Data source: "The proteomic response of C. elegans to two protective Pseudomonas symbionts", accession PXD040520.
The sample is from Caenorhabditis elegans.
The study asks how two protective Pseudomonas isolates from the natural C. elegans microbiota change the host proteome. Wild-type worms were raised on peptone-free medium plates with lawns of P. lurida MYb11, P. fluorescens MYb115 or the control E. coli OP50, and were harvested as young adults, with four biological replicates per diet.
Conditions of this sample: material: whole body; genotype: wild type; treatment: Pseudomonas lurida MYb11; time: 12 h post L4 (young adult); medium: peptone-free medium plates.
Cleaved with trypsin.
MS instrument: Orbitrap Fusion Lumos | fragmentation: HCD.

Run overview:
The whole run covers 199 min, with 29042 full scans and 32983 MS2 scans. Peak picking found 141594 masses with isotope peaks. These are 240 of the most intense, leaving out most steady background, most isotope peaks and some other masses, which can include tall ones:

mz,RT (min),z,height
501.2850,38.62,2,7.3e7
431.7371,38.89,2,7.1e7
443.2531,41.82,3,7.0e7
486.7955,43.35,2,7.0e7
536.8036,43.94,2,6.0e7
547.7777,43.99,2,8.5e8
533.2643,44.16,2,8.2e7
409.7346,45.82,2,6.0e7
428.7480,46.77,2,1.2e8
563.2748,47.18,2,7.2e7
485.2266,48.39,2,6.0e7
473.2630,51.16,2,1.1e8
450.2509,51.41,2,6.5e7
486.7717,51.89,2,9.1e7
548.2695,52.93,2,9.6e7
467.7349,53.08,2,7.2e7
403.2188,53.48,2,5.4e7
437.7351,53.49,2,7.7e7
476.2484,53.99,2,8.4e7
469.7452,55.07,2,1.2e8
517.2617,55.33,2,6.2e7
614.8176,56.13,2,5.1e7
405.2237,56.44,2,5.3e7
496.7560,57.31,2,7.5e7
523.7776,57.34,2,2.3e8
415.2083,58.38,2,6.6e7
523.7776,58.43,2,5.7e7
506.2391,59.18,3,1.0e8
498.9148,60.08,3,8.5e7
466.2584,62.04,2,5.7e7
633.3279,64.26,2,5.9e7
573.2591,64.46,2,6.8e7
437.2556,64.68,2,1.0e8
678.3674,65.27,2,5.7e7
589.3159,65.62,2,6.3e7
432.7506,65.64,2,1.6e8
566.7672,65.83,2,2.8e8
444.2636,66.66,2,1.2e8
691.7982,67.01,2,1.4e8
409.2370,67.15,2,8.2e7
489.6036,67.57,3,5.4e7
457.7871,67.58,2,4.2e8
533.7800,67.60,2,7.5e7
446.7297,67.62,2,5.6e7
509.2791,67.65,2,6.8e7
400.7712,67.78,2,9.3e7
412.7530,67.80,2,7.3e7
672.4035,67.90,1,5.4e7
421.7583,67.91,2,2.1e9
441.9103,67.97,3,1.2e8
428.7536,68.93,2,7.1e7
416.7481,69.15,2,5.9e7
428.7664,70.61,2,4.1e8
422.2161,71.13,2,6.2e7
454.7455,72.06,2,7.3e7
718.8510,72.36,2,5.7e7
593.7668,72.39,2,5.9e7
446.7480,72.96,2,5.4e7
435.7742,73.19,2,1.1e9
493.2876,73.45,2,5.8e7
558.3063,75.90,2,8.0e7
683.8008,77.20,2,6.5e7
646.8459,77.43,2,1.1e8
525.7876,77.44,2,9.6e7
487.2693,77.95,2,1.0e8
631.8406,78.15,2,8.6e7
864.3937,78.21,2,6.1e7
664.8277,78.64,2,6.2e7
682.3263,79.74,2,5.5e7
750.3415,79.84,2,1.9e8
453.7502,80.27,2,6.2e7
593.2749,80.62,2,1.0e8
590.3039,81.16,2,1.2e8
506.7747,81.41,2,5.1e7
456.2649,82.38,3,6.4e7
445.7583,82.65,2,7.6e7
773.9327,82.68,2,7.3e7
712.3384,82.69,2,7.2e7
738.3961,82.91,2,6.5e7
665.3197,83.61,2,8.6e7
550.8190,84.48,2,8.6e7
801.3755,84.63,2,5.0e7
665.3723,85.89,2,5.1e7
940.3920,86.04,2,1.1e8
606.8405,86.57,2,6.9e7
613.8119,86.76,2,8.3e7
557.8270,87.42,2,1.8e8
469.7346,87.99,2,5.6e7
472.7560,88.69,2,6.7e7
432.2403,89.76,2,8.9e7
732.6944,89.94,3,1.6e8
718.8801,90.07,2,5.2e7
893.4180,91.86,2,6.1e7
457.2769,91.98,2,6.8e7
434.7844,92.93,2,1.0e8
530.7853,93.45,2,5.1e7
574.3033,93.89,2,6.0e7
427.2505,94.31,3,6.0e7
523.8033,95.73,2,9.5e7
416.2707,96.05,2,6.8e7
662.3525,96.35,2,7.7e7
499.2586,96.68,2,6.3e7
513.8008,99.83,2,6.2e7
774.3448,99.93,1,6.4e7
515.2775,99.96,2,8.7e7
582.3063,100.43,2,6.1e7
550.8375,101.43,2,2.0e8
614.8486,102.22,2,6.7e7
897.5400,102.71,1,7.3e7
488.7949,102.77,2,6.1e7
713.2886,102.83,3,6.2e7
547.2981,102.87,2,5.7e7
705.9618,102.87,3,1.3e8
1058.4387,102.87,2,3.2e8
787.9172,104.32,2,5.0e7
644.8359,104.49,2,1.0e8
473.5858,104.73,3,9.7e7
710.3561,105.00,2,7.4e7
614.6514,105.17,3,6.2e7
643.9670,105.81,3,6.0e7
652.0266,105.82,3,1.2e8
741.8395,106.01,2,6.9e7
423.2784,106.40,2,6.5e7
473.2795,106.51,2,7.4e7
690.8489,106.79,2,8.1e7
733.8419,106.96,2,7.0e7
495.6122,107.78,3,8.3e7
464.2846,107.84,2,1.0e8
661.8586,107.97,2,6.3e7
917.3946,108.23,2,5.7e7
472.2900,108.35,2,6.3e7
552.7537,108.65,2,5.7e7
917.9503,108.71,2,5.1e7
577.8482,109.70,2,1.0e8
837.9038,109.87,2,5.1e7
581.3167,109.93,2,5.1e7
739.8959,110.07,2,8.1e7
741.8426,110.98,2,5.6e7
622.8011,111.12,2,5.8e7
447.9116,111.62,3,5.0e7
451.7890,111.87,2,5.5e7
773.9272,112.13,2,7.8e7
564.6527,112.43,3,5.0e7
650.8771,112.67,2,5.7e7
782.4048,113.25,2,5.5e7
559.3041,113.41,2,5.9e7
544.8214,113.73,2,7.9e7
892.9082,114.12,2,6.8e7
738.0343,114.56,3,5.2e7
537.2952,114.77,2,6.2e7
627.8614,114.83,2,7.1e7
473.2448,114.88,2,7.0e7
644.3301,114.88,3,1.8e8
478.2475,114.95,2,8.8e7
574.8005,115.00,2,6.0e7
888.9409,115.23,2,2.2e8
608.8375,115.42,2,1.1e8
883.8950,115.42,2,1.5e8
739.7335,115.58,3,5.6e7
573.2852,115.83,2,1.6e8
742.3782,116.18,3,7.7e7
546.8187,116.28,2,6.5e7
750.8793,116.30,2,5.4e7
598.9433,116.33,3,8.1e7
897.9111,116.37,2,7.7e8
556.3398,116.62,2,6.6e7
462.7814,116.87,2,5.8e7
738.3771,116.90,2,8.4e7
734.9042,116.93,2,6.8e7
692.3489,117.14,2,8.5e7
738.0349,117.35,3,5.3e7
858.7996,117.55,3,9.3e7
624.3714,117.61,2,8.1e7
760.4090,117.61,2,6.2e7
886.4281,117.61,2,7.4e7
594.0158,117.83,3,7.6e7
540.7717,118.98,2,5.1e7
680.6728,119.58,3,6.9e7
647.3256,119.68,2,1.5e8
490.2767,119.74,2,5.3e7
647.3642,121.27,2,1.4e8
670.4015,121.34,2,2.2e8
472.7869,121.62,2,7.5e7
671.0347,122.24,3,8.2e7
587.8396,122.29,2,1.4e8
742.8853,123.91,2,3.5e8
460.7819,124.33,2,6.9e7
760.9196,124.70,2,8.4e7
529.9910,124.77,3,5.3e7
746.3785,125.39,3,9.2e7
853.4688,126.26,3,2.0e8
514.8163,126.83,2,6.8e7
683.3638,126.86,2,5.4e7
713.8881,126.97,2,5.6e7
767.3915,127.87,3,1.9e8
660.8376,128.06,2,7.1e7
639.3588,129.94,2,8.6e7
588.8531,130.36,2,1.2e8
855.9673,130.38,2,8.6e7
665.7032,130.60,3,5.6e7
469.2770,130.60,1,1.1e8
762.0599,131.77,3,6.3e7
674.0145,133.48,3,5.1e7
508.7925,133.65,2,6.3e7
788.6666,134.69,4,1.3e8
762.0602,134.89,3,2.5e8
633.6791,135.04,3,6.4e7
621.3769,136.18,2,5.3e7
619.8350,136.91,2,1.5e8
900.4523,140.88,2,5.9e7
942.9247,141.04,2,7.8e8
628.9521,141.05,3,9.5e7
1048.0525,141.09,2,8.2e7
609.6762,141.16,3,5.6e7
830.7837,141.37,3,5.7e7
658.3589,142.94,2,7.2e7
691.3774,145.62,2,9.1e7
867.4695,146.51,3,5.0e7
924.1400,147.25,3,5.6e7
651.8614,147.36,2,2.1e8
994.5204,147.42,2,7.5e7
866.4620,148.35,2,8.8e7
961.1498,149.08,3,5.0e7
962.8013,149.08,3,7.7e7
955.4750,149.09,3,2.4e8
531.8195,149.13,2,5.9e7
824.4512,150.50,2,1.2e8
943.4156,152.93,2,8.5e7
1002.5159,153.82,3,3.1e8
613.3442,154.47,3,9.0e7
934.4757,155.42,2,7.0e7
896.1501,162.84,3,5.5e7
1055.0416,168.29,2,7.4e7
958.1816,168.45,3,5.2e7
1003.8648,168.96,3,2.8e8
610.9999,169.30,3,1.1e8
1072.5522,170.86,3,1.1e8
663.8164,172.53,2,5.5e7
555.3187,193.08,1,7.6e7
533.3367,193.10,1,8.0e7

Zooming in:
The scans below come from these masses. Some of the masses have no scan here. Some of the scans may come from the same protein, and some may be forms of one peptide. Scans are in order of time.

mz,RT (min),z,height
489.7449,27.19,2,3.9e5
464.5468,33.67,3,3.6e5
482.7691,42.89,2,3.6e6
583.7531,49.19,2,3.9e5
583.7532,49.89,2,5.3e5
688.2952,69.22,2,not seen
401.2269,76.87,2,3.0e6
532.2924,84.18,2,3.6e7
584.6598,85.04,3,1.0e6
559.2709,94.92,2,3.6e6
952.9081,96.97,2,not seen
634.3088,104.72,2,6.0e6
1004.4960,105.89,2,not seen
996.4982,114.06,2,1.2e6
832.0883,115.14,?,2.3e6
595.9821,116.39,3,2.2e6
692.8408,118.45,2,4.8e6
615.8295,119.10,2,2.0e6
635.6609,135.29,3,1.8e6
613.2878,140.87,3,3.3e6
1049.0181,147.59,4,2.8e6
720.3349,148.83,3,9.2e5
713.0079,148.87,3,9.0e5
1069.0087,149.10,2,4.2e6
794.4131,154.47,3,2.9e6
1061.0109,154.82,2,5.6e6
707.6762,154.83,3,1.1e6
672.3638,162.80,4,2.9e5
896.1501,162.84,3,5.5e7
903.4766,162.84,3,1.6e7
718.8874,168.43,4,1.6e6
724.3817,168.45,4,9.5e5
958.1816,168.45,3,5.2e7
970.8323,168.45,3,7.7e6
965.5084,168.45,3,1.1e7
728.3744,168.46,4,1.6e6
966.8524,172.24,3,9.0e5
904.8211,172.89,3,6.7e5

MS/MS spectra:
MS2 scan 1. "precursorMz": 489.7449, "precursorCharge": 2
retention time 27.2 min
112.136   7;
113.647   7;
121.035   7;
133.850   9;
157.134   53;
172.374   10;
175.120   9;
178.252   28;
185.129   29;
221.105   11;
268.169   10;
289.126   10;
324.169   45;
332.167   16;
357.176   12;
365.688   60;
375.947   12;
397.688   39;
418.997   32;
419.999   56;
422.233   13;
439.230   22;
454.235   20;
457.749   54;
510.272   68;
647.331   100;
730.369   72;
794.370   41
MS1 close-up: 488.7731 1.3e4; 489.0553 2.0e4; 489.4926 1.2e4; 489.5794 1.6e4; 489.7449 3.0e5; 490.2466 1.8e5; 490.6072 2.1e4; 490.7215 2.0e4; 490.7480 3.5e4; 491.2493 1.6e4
Assignments: 175.12 = y1 +R; 439.23 = y3 +TY; 510.27 = y4 +A; 647.33 = y5 +H; 324.17 = y5++; 794.37 = y6 +M(ox); 397.69 = y6++; 454.24 = y7++ +I; 185.13 = b2 +AI; 332.17 = b3 +M(ox); 730.37 = y6-CH4SO; 365.69 = y6-CH4SO++; 422.23 = y7-CH4SO++; 268.17 = b3-CH4SO; 157.13 = a2; 457.75 = precursor-CH4SO++
Proposed peptide: AIM(ox)HATYR (99%)
Protein: Proteasome subunit pbs-5 (pbs-5, Q9XUV0)

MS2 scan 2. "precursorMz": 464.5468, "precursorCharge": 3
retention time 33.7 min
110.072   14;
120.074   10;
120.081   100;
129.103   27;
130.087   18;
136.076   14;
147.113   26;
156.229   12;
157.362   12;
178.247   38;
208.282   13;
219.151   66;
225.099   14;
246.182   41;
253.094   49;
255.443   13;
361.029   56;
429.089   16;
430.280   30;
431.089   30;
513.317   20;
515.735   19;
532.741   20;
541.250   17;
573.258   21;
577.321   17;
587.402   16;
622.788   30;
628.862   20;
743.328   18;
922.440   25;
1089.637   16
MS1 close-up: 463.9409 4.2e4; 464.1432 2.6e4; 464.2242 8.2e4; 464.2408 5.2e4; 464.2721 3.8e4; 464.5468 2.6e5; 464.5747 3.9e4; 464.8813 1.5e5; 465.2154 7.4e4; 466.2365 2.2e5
Assignments: 147.11 = y1 +K; 246.18 = y2 +V; 515.74 = y8++; 573.26 = y9++ +D; 622.79 = y10++ +V; 129.10 = y1-H2O; 130.09 = y1-NH3; 541.25 = y9-CH4SO++; 219.15 = a2; 110.07 = imm(H); 120.08 = imm(F)
Proposed peptide: FVDHQNM(ox)EEVK (99%)
Protein: Dehydrogenase/reductase SDR family member 1 (dhs-9, Q9N538)

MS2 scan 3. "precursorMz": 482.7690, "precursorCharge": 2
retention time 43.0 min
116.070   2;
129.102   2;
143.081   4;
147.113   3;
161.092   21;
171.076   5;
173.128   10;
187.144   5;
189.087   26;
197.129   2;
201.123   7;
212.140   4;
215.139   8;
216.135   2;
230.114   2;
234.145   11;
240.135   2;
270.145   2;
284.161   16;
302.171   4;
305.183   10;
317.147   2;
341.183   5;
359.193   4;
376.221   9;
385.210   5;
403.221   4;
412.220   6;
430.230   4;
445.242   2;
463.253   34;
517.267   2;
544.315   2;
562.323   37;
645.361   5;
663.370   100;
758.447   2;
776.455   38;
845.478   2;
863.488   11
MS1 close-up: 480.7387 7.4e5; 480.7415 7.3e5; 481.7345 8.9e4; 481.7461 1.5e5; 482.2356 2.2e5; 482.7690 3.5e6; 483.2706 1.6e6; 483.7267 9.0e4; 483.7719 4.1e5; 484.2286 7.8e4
Assignments: 147.11 = y1 +K; 234.15 = y2 +S; 305.18 = y3 +A; 376.22 = y4 +A; 463.25 = y5 +S; 562.32 = y6 +V; 663.37 = y7 +T; 776.46 = y8 +I; 863.49 = y9 +S; 189.09 = b2 +TS; 302.17 = b3 +I; 403.22 = b4 +T; 129.10 = y1-H2O; 216.14 = y2-H2O; 359.19 = y4-NH3; 445.24 = y5-H2O; 544.32 = y6-H2O; 645.36 = y7-H2O; 758.45 = y8-H2O; 845.48 = y9-H2O; 171.08 = b2-H2O; 284.16 = b3-H2O; 385.21 = b4-H2O; 161.09 = a2; 143.08 = internal AA; 173.13 = internal SI-CO; 187.14 = internal IT-CO; 197.13 = internal IT-H2O; 201.12 = internal SI; 215.14 = internal IT; 230.11 = internal SAA; 317.15 = internal SAAS
Proposed peptide: TSITVSAASK (99%)
Protein: Proteasome subunit pbs-5 (pbs-5, Q9XUV0)

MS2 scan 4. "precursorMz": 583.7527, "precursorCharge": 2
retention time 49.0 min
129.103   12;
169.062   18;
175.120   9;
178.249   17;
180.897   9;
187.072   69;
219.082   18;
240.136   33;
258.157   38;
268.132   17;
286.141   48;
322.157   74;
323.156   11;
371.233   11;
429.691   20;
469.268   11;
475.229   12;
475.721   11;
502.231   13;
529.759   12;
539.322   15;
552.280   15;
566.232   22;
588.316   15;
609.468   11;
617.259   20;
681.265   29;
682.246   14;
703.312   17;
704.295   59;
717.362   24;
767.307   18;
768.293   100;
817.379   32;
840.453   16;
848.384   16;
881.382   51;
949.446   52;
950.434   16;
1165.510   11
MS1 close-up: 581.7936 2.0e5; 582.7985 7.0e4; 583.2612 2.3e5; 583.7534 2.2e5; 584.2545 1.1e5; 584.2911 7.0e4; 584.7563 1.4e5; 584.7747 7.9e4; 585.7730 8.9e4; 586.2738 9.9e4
Assignments: 175.12 = y1 +R; 322.16 = y2 +M(ox); 566.23 = y4 +EN(deam); 681.27 = y5 +D; 768.29 = y6 +S; 881.38 = y7 +L; 187.07 = b2 +EG; 286.14 = b3 +V; 258.16 = y2-CH4SO; 502.23 = y4-CH4SO; 617.26 = y5-CH4SO; 704.30 = y6-CH4SO; 817.38 = y7-CH4SO; 169.06 = b2-H2O; 268.13 = b3-H2O
Proposed peptide: EGVLSDEN(deam)M(ox)R (99%)
Protein: Elongation factor 2 (eef-2, P29691)

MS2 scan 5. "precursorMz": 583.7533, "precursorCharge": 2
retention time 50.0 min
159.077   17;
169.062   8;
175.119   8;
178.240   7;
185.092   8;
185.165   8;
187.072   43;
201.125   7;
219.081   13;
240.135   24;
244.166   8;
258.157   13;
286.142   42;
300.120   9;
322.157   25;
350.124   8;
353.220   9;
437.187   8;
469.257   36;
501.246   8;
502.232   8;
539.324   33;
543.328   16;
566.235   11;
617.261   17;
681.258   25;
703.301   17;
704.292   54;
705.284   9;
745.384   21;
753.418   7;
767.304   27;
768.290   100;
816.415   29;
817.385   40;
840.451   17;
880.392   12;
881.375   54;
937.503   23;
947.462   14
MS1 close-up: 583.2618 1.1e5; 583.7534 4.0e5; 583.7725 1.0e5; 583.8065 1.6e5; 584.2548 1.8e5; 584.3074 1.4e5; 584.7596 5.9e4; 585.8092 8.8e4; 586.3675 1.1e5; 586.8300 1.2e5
Same precursor as scan 4. Shared peaks include that scan's b2, b3, y1, y2, y4, y5, y6 and y7.
Assignments: 175.12 = y1 +R; 322.16 = y2 +M(ox); 437.19 = y3 +N(deam); 566.24 = y4 +E; 681.26 = y5 +D; 768.29 = y6 +S; 881.38 = y7 +L; 187.07 = b2 +EG; 286.14 = b3 +V; 258.16 = y2-CH4SO; 502.23 = y4-CH4SO; 617.26 = y5-CH4SO; 704.29 = y6-CH4SO; 169.06 = b2-H2O; 159.08 = a2; 201.13 = internal LS
Proposed peptide: EGVLSDEN(deam)M(ox)R (99%)
Protein: Elongation factor 2 (eef-2, P29691)

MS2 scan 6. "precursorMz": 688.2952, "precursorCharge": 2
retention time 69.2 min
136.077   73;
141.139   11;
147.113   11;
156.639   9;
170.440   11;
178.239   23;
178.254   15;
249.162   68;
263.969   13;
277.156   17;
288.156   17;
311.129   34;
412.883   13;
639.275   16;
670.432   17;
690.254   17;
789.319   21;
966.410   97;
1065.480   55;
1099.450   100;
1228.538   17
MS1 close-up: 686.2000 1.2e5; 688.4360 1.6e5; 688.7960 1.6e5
Assignments: 311.13 = y2 +YE; 1099.45 = y8; 277.16 = b2 +YI; 966.41 = b7; 1065.48 = b8 +V; 1228.54 = b9 +Y; 249.16 = a2; 136.08 = imm(Y)
Proposed peptide: YIC(cam)EREDVYE (90%)
Protein: Acyl carrier protein (ndab-2, Q20122)

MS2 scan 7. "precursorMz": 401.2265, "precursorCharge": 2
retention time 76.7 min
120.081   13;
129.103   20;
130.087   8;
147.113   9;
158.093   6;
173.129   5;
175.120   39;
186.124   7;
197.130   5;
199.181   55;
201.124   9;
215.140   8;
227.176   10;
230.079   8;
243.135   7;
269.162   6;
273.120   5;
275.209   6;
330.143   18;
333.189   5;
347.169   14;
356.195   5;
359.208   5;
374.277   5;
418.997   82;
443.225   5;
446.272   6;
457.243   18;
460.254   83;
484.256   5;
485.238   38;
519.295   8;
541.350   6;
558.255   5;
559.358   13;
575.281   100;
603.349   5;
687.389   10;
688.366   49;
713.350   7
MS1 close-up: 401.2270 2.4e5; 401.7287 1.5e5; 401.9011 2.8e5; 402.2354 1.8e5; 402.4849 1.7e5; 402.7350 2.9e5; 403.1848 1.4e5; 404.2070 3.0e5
Assignments: 175.12 = y1 +R; 347.17 = y3 +GD; 460.25 = y4 +I; 575.28 = y5 +D; 688.37 = y6 +L; 227.18 = b2 +IL; 158.09 = y1-NH3; 273.12 = y2-NH3; 330.14 = y3-NH3; 443.23 = y4-NH3; 558.26 = y5-NH3; 199.18 = a2
Proposed peptide: ILDIGDR (99%)
Protein: Proteasome subunit pbs-5 (pbs-5, Q9XUV0)

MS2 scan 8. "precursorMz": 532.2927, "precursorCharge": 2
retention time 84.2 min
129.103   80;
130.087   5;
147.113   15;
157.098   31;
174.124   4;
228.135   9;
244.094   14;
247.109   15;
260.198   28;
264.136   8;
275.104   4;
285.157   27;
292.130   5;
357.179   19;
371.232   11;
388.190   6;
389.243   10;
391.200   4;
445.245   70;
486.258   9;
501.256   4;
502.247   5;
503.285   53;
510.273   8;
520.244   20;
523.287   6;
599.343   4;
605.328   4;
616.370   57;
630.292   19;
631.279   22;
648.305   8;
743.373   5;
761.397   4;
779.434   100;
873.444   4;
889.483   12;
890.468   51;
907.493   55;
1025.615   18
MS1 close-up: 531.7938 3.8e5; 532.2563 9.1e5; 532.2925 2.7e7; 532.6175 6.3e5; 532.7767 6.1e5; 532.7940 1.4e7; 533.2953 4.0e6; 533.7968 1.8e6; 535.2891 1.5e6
Assignments: 147.11 = y1 +K; 260.20 = y2 +I; 389.24 = y3 +E; 503.29 = y4 +N; 616.37 = y5 +L; 779.43 = y6 +Y; 907.49 = y7 +Q; 157.10 = b2 +GV; 285.16 = b3 +Q; 130.09 = y1-NH3; 371.23 = y3-H2O; 486.26 = y4-NH3; 599.34 = y5-NH3; 889.48 = y7-H2O; 890.47 = y7-NH3; 445.25 = y7-H2O++; 129.10 = a2; 523.29 = precursor-H2O++; 228.14 = internal VQ; 244.09 = internal NE; 264.14 = internal QY-CO; 292.13 = internal QY; 357.18 = internal LNE; 391.20 = internal VQY; 520.24 = internal YLNE
Proposed peptide: GVQYLNEIK (99%)
Protein: Elongation factor 2 (eef-2, P29691)

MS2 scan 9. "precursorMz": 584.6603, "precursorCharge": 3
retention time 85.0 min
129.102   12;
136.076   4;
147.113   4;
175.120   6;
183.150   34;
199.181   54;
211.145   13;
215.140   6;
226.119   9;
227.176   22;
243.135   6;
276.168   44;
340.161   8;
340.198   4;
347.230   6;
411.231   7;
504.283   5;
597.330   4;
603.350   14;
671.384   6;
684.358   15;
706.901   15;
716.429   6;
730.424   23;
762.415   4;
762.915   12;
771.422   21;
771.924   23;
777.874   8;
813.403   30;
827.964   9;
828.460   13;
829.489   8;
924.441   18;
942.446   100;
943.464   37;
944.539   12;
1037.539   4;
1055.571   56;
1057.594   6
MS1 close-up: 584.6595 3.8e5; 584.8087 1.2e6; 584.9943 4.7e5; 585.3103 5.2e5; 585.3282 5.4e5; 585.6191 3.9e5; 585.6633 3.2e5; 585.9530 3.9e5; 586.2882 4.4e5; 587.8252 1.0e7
Assignments: 175.12 = y1 +R; 276.17 = y2 +T; 504.28 = y4 +LD; 603.35 = y5 +V; 716.43 = y6 +I; 671.38 = y12++; 706.90 = y13++ +A; 771.42 = y14++ +E; 827.96 = y15++ +L; 211.15 = b2 +PL; 762.42 = y14-H2O++; 762.92 = y14-NH3++; 340.20 = b7-H2O++; 183.15 = a2; 340.16 = internal PNQ; 771.92 = y14++ isotope; 828.46 = y15++ isotope
Proposed peptide: PLEAGTKPNQIVLDTR (99%)
Protein: Elongation factor 2 (eef-2, P29691)

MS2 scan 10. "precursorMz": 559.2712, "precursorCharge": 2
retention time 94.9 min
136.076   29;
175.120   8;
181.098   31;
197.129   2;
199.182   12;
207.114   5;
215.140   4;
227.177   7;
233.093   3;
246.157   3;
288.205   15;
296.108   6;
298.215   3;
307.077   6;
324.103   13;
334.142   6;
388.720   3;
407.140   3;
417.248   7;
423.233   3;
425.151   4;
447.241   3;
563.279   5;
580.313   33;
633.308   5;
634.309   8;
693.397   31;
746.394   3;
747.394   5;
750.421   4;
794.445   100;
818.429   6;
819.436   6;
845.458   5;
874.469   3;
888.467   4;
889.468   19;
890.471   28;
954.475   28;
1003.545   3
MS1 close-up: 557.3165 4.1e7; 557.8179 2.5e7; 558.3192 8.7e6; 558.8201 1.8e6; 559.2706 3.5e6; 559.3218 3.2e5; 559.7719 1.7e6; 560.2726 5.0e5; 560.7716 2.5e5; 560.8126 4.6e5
Assignments: 175.12 = y1 +R; 288.21 = y2 +L; 417.25 = y3 +E; 580.31 = y4 +Y; 693.40 = y5 +L; 794.45 = y6 +T; 954.48 = y7 +C(cam); 324.10 = b2 +YC(cam); 425.15 = b3 +T; 388.72 = y6-H2O++; 407.14 = b3-H2O; 296.11 = a2; 197.13 = internal TL-H2O; 215.14 = internal TL; 136.08 = imm(Y)
Proposed peptide: YC(cam)TLYELR (99%)
Protein: Proteasome subunit pbs-5 (pbs-5, Q9XUV0)

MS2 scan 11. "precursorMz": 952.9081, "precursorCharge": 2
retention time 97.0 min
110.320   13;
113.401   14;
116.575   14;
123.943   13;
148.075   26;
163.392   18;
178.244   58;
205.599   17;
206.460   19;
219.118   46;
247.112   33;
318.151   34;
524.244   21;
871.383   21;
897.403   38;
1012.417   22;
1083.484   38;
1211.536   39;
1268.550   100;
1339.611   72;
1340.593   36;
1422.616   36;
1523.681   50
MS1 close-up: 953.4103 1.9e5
Assignments: 897.40 = y6; 1012.42 = y7 +D; 1083.48 = y8 +A; 1211.54 = y10 +GA; 1268.55 = y11 +G; 1339.61 = y12 +A; 247.11 = b2 +M(ox)V; 318.15 = b3 +A; 1523.68 = y14-CH4SO; 219.12 = a2
Proposed peptide: M(ox)VATM(ox)AGGAADC(cam)QFWTR (99%)
Protein: Proteasome subunit pbs-5 (pbs-5, Q9XUV0)

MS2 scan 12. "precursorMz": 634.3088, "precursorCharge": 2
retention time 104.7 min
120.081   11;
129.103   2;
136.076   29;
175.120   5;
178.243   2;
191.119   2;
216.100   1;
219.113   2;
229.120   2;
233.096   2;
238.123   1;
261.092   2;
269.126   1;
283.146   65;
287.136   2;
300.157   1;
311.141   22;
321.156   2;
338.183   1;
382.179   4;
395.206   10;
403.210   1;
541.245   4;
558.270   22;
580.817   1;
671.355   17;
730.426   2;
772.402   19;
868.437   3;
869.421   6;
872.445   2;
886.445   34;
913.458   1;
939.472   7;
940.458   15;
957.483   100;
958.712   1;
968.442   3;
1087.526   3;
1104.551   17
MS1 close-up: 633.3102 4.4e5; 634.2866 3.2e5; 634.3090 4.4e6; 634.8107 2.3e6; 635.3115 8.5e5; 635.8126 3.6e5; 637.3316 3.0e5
Assignments: 175.12 = y1 +R; 338.18 = y2 +Y; 395.21 = y3 +G; 558.27 = y4 +Y; 671.36 = y5 +L; 772.40 = y6 +T; 886.45 = y7 +N; 957.48 = y8 +A; 1104.55 = y9 +F; 311.14 = b2 +YF; 382.18 = b3 +A; 321.16 = y2-NH3; 541.25 = y4-NH3; 868.44 = y7-H2O; 869.42 = y7-NH3; 939.47 = y8-H2O; 940.46 = y8-NH3; 1087.53 = y9-NH3; 283.15 = a2; 191.12 = internal FA-CO; 216.10 = internal NT; 219.11 = internal FA; 269.13 = internal ANT-H2O; 287.14 = internal ANT; 120.08 = imm(F); 136.08 = imm(Y)
Proposed peptide: YFANTLYGYR (99%)
Protein: Proteasome subunit pbs-5 (pbs-5, Q9XUV0)

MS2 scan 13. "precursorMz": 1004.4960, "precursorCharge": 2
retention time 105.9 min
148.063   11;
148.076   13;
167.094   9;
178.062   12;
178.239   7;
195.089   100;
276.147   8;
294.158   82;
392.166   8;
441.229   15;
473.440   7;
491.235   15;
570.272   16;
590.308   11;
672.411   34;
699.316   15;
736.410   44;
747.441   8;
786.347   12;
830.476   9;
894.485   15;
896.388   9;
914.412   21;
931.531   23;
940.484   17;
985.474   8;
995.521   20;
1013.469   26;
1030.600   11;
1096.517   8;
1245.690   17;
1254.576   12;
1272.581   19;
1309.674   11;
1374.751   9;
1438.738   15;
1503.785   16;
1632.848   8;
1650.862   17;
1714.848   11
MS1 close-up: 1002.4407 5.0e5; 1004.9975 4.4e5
Assignments: 736.41 = y6; 894.49 = y8 +GT; 995.52 = y9 +T; 1309.67 = y12 +SQV; 1438.74 = y13 +E; 1714.85 = y15 +FE; 195.09 = b2 +GH; 294.16 = b3 +V; 441.23 = b4 +F; 570.27 = b5 +E; 699.32 = b6 +E; 786.35 = b7 +S; 914.41 = b8 +Q; 1013.47 = b9 +V; 1272.58 = b12 +TGT; 672.41 = y6-CH4SO; 931.53 = y9-CH4SO; 1030.60 = y10-CH4SO; 1245.69 = y12-CH4SO; 1503.79 = y14-CH4SO; 276.15 = b3-H2O; 896.39 = b8-H2O; 1096.52 = b10-H2O; 1254.58 = b12-H2O; 167.09 = a2; 985.47 = a9; 392.17 = internal PM(ox)F; 491.24 = internal PM(ox)FV; 590.31 = internal PM(ox)FVV
Proposed peptide: GHVFEESQVTGTPM(ox)FVVK (99%)
Protein: Elongation factor 2 (eef-2, P29691)

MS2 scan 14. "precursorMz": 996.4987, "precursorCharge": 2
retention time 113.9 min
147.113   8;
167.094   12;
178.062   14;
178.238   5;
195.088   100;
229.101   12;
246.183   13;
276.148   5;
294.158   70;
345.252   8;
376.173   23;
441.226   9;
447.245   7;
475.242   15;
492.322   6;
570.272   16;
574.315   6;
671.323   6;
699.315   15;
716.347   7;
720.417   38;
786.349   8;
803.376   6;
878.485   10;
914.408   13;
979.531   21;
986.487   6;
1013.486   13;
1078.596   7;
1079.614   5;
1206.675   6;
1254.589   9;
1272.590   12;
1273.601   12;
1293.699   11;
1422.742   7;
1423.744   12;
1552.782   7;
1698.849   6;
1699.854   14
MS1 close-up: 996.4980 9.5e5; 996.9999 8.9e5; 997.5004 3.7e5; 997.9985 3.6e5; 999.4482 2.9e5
Against scan 13, this peptide measures about 15.99 Da lighter. Shared peaks include that scan's b3, b4, b5, b6, b7, b8, b9 and b12. Shifted by that mass: scan 13's y6 to 720.42, y8 to 878.49, y9 to 979.53, y12 to 1293.70, y13 to 1422.74.
Assignments: 147.11 = y1 +K; 246.18 = y2 +V; 345.25 = y3 +V; 492.32 = y4 +F; 720.42 = y6 +PM; 878.49 = y8 +GT; 979.53 = y9 +T; 1078.60 = y10 +V; 1206.68 = y11 +Q; 1293.70 = y12 +S; 1422.74 = y13 +E; 1698.85 = y15 +FE; 195.09 = b2 +GH; 294.16 = b3 +V; 441.23 = b4 +F; 570.27 = b5 +E; 699.32 = b6 +E; 786.35 = b7 +S; 914.41 = b8 +Q; 1013.49 = b9 +V; 1272.59 = b12 +TGT; 276.15 = b3-H2O; 1254.59 = b12-H2O; 167.09 = a2; 671.32 = a6; 229.10 = internal PM; 376.17 = internal PMF; 475.24 = internal PMFV; 1273.60 = b12 isotope
Proposed peptide: GHVFEESQVTGTPMFVVK (99%)
Protein: Elongation factor 2 (eef-2, P29691)

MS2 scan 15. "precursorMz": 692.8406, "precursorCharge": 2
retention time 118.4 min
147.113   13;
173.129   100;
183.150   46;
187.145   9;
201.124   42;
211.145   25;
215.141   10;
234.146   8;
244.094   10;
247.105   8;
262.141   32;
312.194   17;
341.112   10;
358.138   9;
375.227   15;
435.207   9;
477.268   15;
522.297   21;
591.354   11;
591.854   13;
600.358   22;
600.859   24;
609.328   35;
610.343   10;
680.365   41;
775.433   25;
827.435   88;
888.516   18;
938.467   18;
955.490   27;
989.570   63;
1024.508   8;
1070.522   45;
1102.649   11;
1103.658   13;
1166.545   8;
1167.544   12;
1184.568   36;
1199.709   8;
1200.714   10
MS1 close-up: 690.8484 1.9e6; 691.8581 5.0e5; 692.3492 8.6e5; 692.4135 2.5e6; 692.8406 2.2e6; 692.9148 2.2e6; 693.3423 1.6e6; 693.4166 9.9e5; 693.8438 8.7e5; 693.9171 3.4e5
Assignments: nothing assigned
Proposed peptide: unidentified
A peptide near this m/z would explain some peaks: LAPITLNAITAASK/2 at m/z 692.41, with 147.11 = y1; 234.15 = y2; 477.27 = y5; 775.43 = y8; 888.52 = y9; 989.57 = y10; 1102.65 = y11

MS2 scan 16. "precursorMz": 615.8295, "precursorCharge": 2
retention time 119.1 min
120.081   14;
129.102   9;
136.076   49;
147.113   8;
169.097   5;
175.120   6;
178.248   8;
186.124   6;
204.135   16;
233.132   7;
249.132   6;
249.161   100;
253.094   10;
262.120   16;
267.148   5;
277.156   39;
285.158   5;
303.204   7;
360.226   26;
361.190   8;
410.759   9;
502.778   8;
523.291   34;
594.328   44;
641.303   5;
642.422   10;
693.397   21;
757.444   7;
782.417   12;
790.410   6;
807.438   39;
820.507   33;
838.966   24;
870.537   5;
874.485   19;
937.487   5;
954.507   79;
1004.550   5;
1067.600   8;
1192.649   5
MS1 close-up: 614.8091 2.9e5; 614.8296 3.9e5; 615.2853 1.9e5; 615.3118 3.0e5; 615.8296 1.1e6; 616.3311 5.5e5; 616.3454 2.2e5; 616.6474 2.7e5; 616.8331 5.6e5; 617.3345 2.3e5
Assignments: 147.11 = y1 +K; 204.14 = y2 +G; 303.20 = y3 +V; 360.23 = y4 +G; 523.29 = y5 +Y; 594.33 = y6 +A; 693.40 = y7 +V; 807.44 = y8 +N; 954.51 = y9 +F; 1067.60 = y10 +L; 277.16 = b2 +YL; 129.10 = y1-H2O; 186.12 = y2-H2O; 790.41 = y8-NH3; 937.49 = y9-NH3; 249.16 = a2; 262.12 = internal FN; 285.16 = internal NVA; 361.19 = internal FNV; 120.08 = imm(F); 136.08 = imm(Y)
Proposed peptide: YLFNVAYGVGK (99%)
Protein: Dehydrogenase/reductase SDR family member 1 (dhs-9, Q9N538)

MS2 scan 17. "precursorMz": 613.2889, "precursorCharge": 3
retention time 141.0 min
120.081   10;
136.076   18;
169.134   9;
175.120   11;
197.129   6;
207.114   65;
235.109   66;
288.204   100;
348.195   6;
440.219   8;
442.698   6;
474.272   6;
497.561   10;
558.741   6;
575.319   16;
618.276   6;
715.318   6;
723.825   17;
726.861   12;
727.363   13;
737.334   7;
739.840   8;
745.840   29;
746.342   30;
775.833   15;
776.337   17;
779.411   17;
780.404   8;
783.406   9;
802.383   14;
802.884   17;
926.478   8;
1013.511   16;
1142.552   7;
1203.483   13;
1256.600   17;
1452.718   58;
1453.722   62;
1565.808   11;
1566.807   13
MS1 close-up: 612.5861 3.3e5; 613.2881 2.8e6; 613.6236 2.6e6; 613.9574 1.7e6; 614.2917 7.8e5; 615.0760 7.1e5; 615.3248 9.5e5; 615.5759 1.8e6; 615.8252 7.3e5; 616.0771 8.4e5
Assignments: nothing assigned
Proposed peptide: unidentified

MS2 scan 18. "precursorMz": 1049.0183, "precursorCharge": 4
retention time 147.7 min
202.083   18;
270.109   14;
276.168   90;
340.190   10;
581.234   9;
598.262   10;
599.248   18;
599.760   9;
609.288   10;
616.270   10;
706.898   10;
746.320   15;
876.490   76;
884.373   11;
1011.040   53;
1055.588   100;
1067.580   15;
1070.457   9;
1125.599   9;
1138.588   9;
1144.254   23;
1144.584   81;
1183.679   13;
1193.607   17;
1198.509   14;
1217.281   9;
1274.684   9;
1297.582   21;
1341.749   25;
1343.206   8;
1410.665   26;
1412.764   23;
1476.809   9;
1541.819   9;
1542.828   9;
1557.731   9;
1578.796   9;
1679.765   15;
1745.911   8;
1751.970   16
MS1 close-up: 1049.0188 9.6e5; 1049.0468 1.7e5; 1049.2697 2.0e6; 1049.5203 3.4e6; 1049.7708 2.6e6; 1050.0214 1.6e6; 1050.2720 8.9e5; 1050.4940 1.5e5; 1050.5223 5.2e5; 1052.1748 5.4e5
Assignments: 276.17 = y2 +TR; 1055.59 = y9; 1183.68 = y10 +K; 1341.75 = y12 +GT; 706.90 = y13++ +A; 1541.82 = y14 +E; 1751.97 = y16 +PL; 876.49 = y16++; 1011.04 = y19++ +PGD; 1067.58 = y20++ +L; 1144.25 = y30+++; 202.08 = b2 +SN; 616.27 = b7; 598.26 = b7-H2O; 599.25 = b7-NH3; 746.32 = b8-NH3; 270.11 = internal PGD; 340.19 = internal PLE; 609.29 = internal PGDPLE; 1144.58 = y30+++ isotope; 1542.83 = y14 isotope
Proposed peptide: SNTGGQAFPQC(cam)VFDHWQVLPGDPLEAGTKPNQIVLDTR (90%)
Protein: Elongation factor 2 (eef-2, P29691)

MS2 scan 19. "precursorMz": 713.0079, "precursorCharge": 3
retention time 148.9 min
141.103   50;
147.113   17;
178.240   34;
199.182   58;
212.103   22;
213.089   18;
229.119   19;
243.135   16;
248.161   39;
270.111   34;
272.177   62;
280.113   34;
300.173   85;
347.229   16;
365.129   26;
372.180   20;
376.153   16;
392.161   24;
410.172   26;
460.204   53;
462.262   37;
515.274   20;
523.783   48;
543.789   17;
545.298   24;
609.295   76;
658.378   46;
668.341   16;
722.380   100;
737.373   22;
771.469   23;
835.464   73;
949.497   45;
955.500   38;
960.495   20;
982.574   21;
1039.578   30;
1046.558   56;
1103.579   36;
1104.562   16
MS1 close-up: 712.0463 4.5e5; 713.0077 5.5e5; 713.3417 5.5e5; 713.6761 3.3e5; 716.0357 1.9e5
Assignments: 147.11 = y1 +K; 248.16 = y2 +T; 347.23 = y3 +V; 462.26 = y4 +D; 609.30 = y5 +M(ox); 722.38 = y6 +L; 835.46 = y7 +L; 949.50 = y8 +N; 1046.56 = y9 +P; 523.78 = y9++; 1103.58 = y10 +G; 737.37 = y14++; 300.17 = b2 +IW; 460.20 = b3 +C(cam); 545.30 = y5-CH4SO; 658.38 = y6-CH4SO; 771.47 = y7-CH4SO; 515.27 = y9-NH3++; 1039.58 = y10-CH4SO; 543.79 = y10-NH3++; 272.18 = a2; 212.10 = internal PN; 213.09 = internal PD; 270.11 = internal GPD; 365.13 = internal C(cam)FG; 376.15 = internal LM(ox)D
Proposed peptide: IWC(cam)FGPDGTGPNLLM(ox)DVTK (99%)
Protein: Elongation factor 2 (eef-2, P29691)

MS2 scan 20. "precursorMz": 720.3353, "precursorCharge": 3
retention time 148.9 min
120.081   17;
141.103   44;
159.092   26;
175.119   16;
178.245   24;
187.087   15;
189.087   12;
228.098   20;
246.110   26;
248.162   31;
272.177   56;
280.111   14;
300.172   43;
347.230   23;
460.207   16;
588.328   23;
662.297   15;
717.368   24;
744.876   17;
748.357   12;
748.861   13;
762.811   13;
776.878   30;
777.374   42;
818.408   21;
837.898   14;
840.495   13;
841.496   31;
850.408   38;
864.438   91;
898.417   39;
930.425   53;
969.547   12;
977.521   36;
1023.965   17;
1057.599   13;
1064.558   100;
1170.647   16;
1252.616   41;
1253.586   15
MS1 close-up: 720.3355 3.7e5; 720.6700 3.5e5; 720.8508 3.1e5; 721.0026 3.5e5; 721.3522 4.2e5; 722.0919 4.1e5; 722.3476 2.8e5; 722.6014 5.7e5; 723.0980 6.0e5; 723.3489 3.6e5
Assignments: 248.16 = y2 +TK; 347.23 = y3 +V; 748.36 = y14++; 776.88 = y15++ +G; 850.41 = y16++ +F; 930.43 = y17++ +C(cam); 300.17 = b2 +IW; 460.21 = b3 +C(cam); 744.88 = y15-CH4SO++; 818.41 = y16-CH4SO++; 272.18 = a2; 120.08 = imm(F); 159.09 = imm(W); 748.86 = y14++ isotope; 777.37 = y15++ isotope
Proposed peptide: IWC(cam)FGPDGTGPNLLM(ox)DVTK and a sodium ion in place of a proton (+21.982 Da), position not fixed by the fragments (35%)
Protein: Elongation factor 2 (eef-2, P29691), if the peptide is right

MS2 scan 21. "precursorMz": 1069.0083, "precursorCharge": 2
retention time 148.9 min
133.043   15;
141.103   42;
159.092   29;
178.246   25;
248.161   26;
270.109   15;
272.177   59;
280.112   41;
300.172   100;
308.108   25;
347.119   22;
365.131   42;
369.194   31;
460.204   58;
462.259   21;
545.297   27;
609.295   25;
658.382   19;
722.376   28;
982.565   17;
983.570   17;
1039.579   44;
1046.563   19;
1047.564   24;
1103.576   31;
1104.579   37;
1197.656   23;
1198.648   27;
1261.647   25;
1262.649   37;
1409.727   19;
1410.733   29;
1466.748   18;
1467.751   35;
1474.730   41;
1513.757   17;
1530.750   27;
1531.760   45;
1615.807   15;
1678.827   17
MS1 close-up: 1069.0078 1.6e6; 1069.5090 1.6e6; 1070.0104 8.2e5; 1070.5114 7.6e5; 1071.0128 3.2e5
The same neutral mass as scan 19, at another charge and at about the same time. Recurring here: scan 19's b2, b3, y2, y4, y5, y6, y9 and y10.
Assignments: 248.16 = y2 +TK; 462.26 = y4 +DV; 609.30 = y5 +M(ox); 722.38 = y6 +L; 1046.56 = y9 +PNL; 1103.58 = y10 +G; 1261.65 = y12 +GT; 1530.75 = y15 +GPD; 300.17 = b2 +IW; 460.20 = b3 +C(cam); 545.30 = y5-CH4SO; 658.38 = y6-CH4SO; 982.57 = y9-CH4SO; 1039.58 = y10-CH4SO; 1197.66 = y12-CH4SO; 1409.73 = y14-CH4SO; 1466.75 = y15-CH4SO; 272.18 = a2; 270.11 = internal GPD; 365.13 = internal C(cam)FG; 133.04 = imm(C(cam)); 159.09 = imm(W); 983.57 = y9-CH4SO isotope; 1104.58 = y10 isotope; 1262.65 = y12 isotope; 1410.73 = y14-CH4SO isotope; 1531.76 = y15 isotope
Proposed peptide: IWC(cam)FGPDGTGPNLLM(ox)DVTK (99%)
Protein: Elongation factor 2 (eef-2, P29691)

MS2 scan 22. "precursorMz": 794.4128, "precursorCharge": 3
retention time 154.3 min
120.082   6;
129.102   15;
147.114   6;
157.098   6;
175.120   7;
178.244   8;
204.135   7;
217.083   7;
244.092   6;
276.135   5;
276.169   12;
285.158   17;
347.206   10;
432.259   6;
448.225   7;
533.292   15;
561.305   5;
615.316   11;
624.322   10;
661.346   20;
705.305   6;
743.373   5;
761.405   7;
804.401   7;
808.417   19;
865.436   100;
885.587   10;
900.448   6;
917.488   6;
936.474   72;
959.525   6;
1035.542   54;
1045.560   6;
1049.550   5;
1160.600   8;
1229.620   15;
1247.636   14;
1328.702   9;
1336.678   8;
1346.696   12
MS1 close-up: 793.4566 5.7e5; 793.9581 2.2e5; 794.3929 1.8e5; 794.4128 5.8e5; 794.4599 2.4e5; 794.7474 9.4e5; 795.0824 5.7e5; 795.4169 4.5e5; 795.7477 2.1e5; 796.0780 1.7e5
Assignments: 175.12 = y1 +R; 276.17 = y2 +T; 347.21 = y3 +A; 533.29 = y4 +W; 661.35 = y5 +Q; 808.42 = y6 +F; 865.44 = y7 +G; 936.47 = y8 +A; 1035.54 = y9 +V; 1336.68 = y12 +DSV; 157.10 = b2 +GV; 285.16 = b3 +Q; 448.23 = b4 +Y; 561.31 = b5 +L; 804.40 = b7 +NE; 917.49 = b8 +I; 1160.60 = b10 +KD; 1247.64 = b11 +S; 624.32 = b11++; 1346.70 = b12 +V; 900.45 = b8-NH3; 1229.62 = b11-H2O; 615.32 = b11-H2O++; 1328.70 = b12-H2O; 129.10 = a2; 276.14 = internal FQ; 120.08 = imm(F)
Proposed peptide: GVQYLNEIKDSVVAGFQWATR (99%)
Protein: Elongation factor 2 (eef-2, P29691)

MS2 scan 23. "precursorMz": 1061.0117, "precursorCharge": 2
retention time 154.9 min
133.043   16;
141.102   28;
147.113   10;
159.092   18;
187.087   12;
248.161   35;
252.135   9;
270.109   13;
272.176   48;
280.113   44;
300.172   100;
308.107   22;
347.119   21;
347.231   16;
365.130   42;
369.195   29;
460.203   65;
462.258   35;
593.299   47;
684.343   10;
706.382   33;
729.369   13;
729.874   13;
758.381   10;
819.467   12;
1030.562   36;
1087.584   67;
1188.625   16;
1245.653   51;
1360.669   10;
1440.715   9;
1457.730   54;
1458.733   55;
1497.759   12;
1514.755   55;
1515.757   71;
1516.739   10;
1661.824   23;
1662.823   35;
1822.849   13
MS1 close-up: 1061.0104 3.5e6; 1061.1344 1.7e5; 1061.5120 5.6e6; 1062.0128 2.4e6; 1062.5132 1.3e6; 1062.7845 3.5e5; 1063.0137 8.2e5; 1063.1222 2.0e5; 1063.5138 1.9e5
Compared with scan 19, this peptide measures about 15.99 Da lighter. Recurring here: that scan's b2, b3, y1, y2, y3 and y4. Moved by the same mass: that scan's y5 to 593.30, y6 to 706.38, y7 to 819.47, y9 to 1030.56, y10 to 1087.58.
Assignments: 147.11 = y1 +K; 248.16 = y2 +T; 347.23 = y3 +V; 462.26 = y4 +D; 593.30 = y5 +M; 706.38 = y6 +L; 819.47 = y7 +L; 1030.56 = y9 +PN; 1087.58 = y10 +G; 1188.63 = y11 +T; 1245.65 = y12 +G; 1360.67 = y13 +D; 1457.73 = y14 +P; 729.37 = y14++; 1514.76 = y15 +G; 1661.82 = y16 +F; 300.17 = b2 +IW; 460.20 = b3 +C(cam); 1440.72 = y14-NH3; 272.18 = a2; 270.11 = internal GPD; 280.11 = internal C(cam)F-CO; 308.11 = internal C(cam)F; 347.12 = internal WC(cam); 365.13 = internal C(cam)FG; 684.34 = internal PNLLMD; 133.04 = imm(C(cam)); 159.09 = imm(W); 729.87 = y14++ isotope; 1458.73 = y14 isotope; 1515.76 = y15 isotope; 1662.82 = y16 isotope
Proposed peptide: IWC(cam)FGPDGTGPNLLMDVTK (99%)
Protein: Elongation factor 2 (eef-2, P29691)

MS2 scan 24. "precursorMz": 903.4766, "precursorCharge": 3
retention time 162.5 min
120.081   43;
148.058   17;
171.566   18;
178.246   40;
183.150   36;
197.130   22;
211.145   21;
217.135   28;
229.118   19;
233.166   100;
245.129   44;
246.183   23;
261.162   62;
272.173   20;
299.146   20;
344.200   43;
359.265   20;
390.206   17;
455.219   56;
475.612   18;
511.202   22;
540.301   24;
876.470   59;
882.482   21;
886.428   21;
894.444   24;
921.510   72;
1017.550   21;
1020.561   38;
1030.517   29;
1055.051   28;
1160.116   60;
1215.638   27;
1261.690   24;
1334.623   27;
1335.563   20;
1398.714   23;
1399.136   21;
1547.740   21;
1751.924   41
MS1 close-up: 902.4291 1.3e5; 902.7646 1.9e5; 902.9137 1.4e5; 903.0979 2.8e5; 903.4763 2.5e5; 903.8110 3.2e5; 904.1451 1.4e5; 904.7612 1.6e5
Assignments: nothing assigned
Proposed peptide: no peptide assigned

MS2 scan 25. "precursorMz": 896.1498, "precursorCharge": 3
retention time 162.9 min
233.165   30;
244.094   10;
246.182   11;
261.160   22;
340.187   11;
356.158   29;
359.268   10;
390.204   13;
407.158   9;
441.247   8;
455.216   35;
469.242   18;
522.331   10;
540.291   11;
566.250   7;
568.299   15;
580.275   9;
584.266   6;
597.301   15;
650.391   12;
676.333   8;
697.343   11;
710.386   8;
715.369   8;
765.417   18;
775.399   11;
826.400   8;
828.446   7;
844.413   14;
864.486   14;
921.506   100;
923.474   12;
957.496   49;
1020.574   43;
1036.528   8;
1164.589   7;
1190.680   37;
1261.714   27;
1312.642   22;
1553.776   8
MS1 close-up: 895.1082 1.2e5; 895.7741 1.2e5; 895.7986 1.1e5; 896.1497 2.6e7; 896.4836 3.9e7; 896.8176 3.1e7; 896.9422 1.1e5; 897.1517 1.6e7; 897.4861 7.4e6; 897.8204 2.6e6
Assignments: 246.18 = y2 +VK; 359.27 = y3 +L; 522.33 = y4 +Y; 650.39 = y5 +Q; 765.42 = y6 +D; 864.49 = y7 +V; 921.51 = y8 +G; 1020.57 = y9 +V; 1190.68 = y11 +GL; 1261.71 = y12 +A; 261.16 = b2 +FI; 390.20 = b3 +E; 844.41 = b7; 957.50 = b8 +I; 1312.64 = b12; 1553.78 = b15 +IAG; 469.24 = b4-H2O; 826.40 = b7-H2O; 233.17 = a2; 244.09 = internal DQ; 340.19 = internal IEP; 356.16 = internal PSGN; 407.16 = internal DQY; 455.22 = internal PIED; 568.30 = internal PIEDI
Proposed peptide: FIEPIEDIPSGNIAGLVGVDQYLVK (99%)
Protein: Elongation factor 2 (eef-2, P29691)

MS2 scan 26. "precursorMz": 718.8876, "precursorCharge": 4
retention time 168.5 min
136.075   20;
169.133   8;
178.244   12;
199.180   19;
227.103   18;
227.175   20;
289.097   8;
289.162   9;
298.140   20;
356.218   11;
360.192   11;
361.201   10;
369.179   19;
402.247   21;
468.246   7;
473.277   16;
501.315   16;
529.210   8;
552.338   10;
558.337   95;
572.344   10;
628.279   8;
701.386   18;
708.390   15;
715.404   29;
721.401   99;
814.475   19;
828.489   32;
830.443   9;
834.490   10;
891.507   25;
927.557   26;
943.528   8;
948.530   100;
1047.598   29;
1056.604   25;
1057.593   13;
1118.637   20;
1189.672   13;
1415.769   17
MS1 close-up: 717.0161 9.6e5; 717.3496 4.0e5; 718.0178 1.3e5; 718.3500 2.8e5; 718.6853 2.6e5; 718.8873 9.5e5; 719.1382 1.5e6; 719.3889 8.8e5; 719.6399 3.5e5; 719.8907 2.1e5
Assignments: 289.16 = y2 +NR; 402.25 = y3 +L; 501.32 = y4 +V; 558.34 = y5 +G; 721.40 = y6 +Y; 361.20 = y6++; 834.49 = y7 +I; 891.51 = y8 +G; 948.53 = y9 +G; 1047.60 = y10 +V; 1118.64 = y11 +A; 1189.67 = y12 +A; 1415.77 = y14 +PE; 708.39 = y14++; 227.18 = b2 +LL; 356.22 = b3 +E; 552.34 = b5 +PV; 715.40 = b6 +Y; 828.49 = b7 +L; 927.56 = b8 +V; 1056.60 = b9 +E; 199.18 = a2; 227.10 = internal EP; 289.10 = internal QC(cam); 298.14 = internal PEA; 360.19 = internal PVY; 369.18 = internal PEAA; 468.25 = internal PEAAV; 473.28 = internal PVYL; 572.34 = internal PVYLV; 701.39 = internal PVYLVE; 136.08 = imm(Y)
Proposed peptide: LLEPVYLVEIQC(cam)PEAAVGGIYGVLNR (99%)
Protein: Elongation factor 2 (eef-2, P29691)

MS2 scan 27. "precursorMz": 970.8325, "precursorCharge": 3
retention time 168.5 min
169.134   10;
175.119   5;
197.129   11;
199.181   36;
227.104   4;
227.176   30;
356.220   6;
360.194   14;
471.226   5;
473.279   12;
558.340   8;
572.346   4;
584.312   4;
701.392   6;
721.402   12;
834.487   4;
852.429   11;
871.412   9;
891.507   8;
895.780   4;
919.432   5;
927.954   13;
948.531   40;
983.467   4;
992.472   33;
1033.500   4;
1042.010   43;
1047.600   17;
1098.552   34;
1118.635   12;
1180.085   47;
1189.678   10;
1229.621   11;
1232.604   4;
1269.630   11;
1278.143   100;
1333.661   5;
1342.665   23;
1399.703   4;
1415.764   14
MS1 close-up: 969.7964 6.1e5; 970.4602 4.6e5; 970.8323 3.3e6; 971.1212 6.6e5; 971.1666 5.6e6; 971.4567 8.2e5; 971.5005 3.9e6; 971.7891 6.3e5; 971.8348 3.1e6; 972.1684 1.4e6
Against scan 26, the neutral mass is about 37.95 Da heavier. The peaks in common include scan 26's y6, y7, y8, y9, y10, y11, y12 and y14.
Assignments: 175.12 = y1 +R; 558.34 = y5; 721.40 = y6 +Y; 834.49 = y7 +I; 891.51 = y8 +G; 948.53 = y9 +G; 1047.60 = y10 +V; 1118.64 = y11 +A; 1189.68 = y12 +A; 1415.76 = y14 +PE; 852.43 = y16++ +QC(cam); 992.47 = y18++ +E(k)I; 1042.01 = y19++ +V; 1098.55 = y20++ +L; 1180.09 = y21++ +Y; 1229.62 = y22++ +V; 1278.14 = y23++ +P; 1342.67 = y24++ +E; 227.18 = b2 +LL; 356.22 = b3 +E; 983.47 = y18-H2O++; 1033.50 = y19-NH3++; 1269.63 = y23-NH3++; 1333.66 = y24-H2O++; 199.18 = a2; 169.13 = internal PV-CO; 197.13 = internal PV; 227.10 = internal EP; 360.19 = internal PVY; 473.28 = internal PVYL; 572.35 = internal PVYLV
Proposed peptide: LLEPVYLVEIQC(cam)PEAAVGGIYGVLNR with a potassium ion in place of a proton (+37.956 Da); the site is not settled (90%)
Protein: Elongation factor 2 (eef-2, P29691)

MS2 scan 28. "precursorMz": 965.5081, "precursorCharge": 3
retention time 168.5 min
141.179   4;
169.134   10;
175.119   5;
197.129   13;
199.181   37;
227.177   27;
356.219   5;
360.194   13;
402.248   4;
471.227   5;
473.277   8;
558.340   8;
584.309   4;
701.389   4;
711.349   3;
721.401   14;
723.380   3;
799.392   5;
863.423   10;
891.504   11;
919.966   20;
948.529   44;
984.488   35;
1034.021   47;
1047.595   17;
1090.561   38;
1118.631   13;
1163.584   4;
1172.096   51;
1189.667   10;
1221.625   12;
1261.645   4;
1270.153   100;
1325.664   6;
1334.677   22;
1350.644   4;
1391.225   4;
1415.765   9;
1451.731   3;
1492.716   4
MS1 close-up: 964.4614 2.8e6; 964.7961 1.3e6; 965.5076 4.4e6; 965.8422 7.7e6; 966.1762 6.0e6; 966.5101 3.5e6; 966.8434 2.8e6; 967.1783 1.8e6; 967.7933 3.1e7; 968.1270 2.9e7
Compared with scan 26, this peptide measures about 21.98 Da heavier. The peaks in common include scan 26's y3, y5, y6, y8, y9, y10, y11 and y12.
Assignments: 175.12 = y1 +R; 402.25 = y3 +LN; 558.34 = y5 +GV; 721.40 = y6 +Y; 891.50 = y8 +GI; 948.53 = y9 +G; 1047.60 = y10 +V; 1118.63 = y11 +A; 1189.67 = y12 +A; 799.39 = y15++ +C(cam)PE(na); 863.42 = y16++ +Q; 919.97 = y17++ +I; 984.49 = y18++ +E; 1034.02 = y19++ +V; 1090.56 = y20++ +L; 1172.10 = y21++ +Y; 1221.63 = y22++ +V; 1270.15 = y23++ +P; 1334.68 = y24++ +E; 1391.23 = y25++ +L; 227.18 = b2 +LL; 356.22 = b3 +E; 1163.58 = y21-NH3++; 1261.65 = y23-NH3++; 1325.66 = y24-H2O++; 199.18 = a2; 169.13 = internal PV-CO; 197.13 = internal PV; 360.19 = internal PVY; 473.28 = internal PVYL; 701.39 = internal PVYLVE
Proposed peptide: LLEPVYLVEIQC(cam)PEAAVGGIYGVLNR plus a sodium ion in place of a proton (+21.982 Da), site not determined (90%)
Protein: Elongation factor 2 (eef-2, P29691)

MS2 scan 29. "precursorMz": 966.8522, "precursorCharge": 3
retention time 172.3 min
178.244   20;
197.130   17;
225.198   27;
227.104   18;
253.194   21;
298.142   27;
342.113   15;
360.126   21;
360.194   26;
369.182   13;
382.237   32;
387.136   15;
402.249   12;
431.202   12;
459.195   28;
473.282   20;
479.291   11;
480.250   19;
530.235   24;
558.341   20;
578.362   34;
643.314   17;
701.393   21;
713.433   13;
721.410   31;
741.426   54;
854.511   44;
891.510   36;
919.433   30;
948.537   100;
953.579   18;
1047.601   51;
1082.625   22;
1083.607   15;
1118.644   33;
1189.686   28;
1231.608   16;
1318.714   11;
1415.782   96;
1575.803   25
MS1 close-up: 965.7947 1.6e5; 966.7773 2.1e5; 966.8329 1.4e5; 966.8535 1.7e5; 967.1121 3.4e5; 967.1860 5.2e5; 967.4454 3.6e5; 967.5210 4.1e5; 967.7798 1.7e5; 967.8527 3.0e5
Compared with scan 26, the neutral mass is about 26.01 Da heavier. Recurring here: scan 26's y5, y6, y8, y9, y10, y11, y12 and y14. Moved by the same mass: scan 26's b2 to 253.19, b3 to 382.24, b5 to 578.36, b6 to 741.43, b7 to 854.51.
Assignments: 402.25 = y3 +LNR; 558.34 = y5 +GV; 721.41 = y6 +Y; 891.51 = y8 +GI; 948.54 = y9 +G; 1047.60 = y10 +V; 1118.64 = y11 +A; 1189.69 = y12 +A; 1318.71 = y13 +E; 1415.78 = y14 +P; 1575.80 = y15 +C(cam); 253.19 = b2 +(+26)-LL; 382.24 = b3 +E; 479.29 = b4 +P; 578.36 = b5 +V; 741.43 = b6 +Y; 854.51 = b7 +L; 953.58 = b8 +V; 1082.63 = b9 +E; 225.20 = a2; 713.43 = a6; 197.13 = internal PV; 227.10 = internal EP; 298.14 = internal PEA; 360.19 = internal PVY; 369.18 = internal PEAA; 387.14 = internal C(cam)PE; 473.28 = internal PVYL; 701.39 = internal PVYLVE
Proposed peptide: (+26)-LLEPVYLVEIQC(cam)PEAAVGGIYGVLNR (90%)
Protein: Elongation factor 2 (eef-2, P29691)

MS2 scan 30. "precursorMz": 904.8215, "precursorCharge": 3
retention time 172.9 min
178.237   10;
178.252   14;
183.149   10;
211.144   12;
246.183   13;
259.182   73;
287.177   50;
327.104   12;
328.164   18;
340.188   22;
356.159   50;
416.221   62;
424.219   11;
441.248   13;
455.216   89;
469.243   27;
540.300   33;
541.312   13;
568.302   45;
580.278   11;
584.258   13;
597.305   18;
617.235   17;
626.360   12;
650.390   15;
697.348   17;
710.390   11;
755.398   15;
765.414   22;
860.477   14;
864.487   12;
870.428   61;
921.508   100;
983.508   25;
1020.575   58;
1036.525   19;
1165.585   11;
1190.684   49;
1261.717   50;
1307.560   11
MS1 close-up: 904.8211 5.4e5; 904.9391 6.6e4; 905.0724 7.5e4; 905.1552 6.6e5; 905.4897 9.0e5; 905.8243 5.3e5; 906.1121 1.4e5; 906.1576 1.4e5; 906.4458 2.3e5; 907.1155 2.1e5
Against scan 25, the neutral mass is about 26.02 Da heavier. Shared peaks include scan 25's y2, y5, y6, y7, y8, y9, y11 and y12. Shifted by that mass: that scan's b2 to 287.18, b3 to 416.22, b7 to 870.43, b8 to 983.51.
Assignments: 246.18 = y2 +VK; 650.39 = y5 +QYL; 765.41 = y6 +D; 864.49 = y7 +V; 921.51 = y8 +G; 1020.58 = y9 +V; 1190.68 = y11 +GL; 1261.72 = y12 +A; 287.18 = b2 +(+26)-FI; 416.22 = b3 +E; 626.36 = b5 +PI; 755.40 = b6 +E; 870.43 = b7 +D; 983.51 = b8 +I; 259.18 = a2; 183.15 = internal PI-CO; 211.14 = internal PI; 340.19 = internal IEP; 356.16 = internal PSGN; 455.22 = internal PIED; 469.24 = internal PSGNI; 568.30 = internal PIEDI
Proposed peptide: (+26)-FIEPIEDIPSGNIAGLVGVDQYLVK (90%)
Protein: Elongation factor 2 (eef-2, P29691)

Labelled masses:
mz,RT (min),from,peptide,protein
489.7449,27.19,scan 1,AIM(ox)HATYR,pbs-5
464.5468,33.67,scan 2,FVDHQNM(ox)EEVK,dhs-9
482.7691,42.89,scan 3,TSITVSAASK,pbs-5
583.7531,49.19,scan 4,EGVLSDEN(deam)M(ox)R,eef-2
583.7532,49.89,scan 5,EGVLSDEN(deam)M(ox)R,eef-2
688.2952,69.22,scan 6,YIC(cam)EREDVYE,ndab-2
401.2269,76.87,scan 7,ILDIGDR,pbs-5
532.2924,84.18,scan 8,GVQYLNEIK,eef-2
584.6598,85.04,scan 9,PLEAGTKPNQIVLDTR,eef-2
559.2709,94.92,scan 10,YC(cam)TLYELR,pbs-5
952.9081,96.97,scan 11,M(ox)VATM(ox)AGGAADC(cam)QFWTR,pbs-5
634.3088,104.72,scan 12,YFANTLYGYR,pbs-5
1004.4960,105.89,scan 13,GHVFEESQVTGTPM(ox)FVVK,eef-2
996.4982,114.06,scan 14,GHVFEESQVTGTPMFVVK,eef-2
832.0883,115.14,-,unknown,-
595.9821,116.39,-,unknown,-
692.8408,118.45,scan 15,unknown,-
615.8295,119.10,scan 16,YLFNVAYGVGK,dhs-9
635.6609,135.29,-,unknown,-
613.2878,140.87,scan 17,unknown,-
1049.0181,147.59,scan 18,SNTGGQAFPQC(cam)VFDHWQVLPGDPLEAGTKPNQIVLDTR,eef-2
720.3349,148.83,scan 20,"IWC(cam)FGPDGTGPNLLM(ox)DVTK, carrying a sodium ion in place of a proton (+21.982 Da) at an undetermined site (only a guess)","eef-2, if the peptide is right"
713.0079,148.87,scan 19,IWC(cam)FGPDGTGPNLLM(ox)DVTK,eef-2
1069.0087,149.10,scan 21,IWC(cam)FGPDGTGPNLLM(ox)DVTK,eef-2
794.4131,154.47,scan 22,GVQYLNEIKDSVVAGFQWATR,eef-2
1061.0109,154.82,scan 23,IWC(cam)FGPDGTGPNLLMDVTK,eef-2
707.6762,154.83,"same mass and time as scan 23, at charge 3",IWC(cam)FGPDGTGPNLLMDVTK,eef-2
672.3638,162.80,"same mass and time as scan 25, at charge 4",FIEPIEDIPSGNIAGLVGVDQYLVK,eef-2
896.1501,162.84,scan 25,FIEPIEDIPSGNIAGLVGVDQYLVK,eef-2
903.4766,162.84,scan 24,unknown,-
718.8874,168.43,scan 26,LLEPVYLVEIQC(cam)PEAAVGGIYGVLNR,eef-2
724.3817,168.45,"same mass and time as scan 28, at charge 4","LLEPVYLVEIQC(cam)PEAAVGGIYGVLNR plus a sodium ion in place of a proton (+21.982 Da), site not determined",eef-2
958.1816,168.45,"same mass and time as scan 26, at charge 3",LLEPVYLVEIQC(cam)PEAAVGGIYGVLNR,eef-2
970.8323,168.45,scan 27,LLEPVYLVEIQC(cam)PEAAVGGIYGVLNR + a potassium ion in place of a proton (+37.956 Da) (site open),eef-2
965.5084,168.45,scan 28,"LLEPVYLVEIQC(cam)PEAAVGGIYGVLNR and a sodium ion in place of a proton (+21.982 Da), position not fixed by the fragments",eef-2
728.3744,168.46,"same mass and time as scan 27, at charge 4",LLEPVYLVEIQC(cam)PEAAVGGIYGVLNR with a potassium ion in place of a proton (+37.956 Da); the site is not settled,eef-2
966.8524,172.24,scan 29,(+26)-LLEPVYLVEIQC(cam)PEAAVGGIYGVLNR,eef-2
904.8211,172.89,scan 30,(+26)-FIEPIEDIPSGNIAGLVGVDQYLVK,eef-2

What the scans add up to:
- Scans 1, 3, 7, 10, 11 and 12: 6 peptides of Proteasome subunit pbs-5 (pbs-5, Q9XUV0). These scans cover residues 105-128, 133-140, 143-162 and 230-237 of its 284 residues.
- Scans 2 and 16: 2 peptides of Dehydrogenase/reductase SDR family member 1 (dhs-9, Q9N538). These scans cover residues 70-80 and 165-175 of its 319 residues.
- Scans 4, 5, 8, 9, 13, 14, 18, 19, 21, 22, 23, 25, 26, 27, 28, 29 and 30: 9 peptides of Elongation factor 2 (eef-2, P29691). These scans cover residues 451-475, 643-692, 734-759, 762-779 and 796-833 of its 852 residues. Scan 20 may belong here too.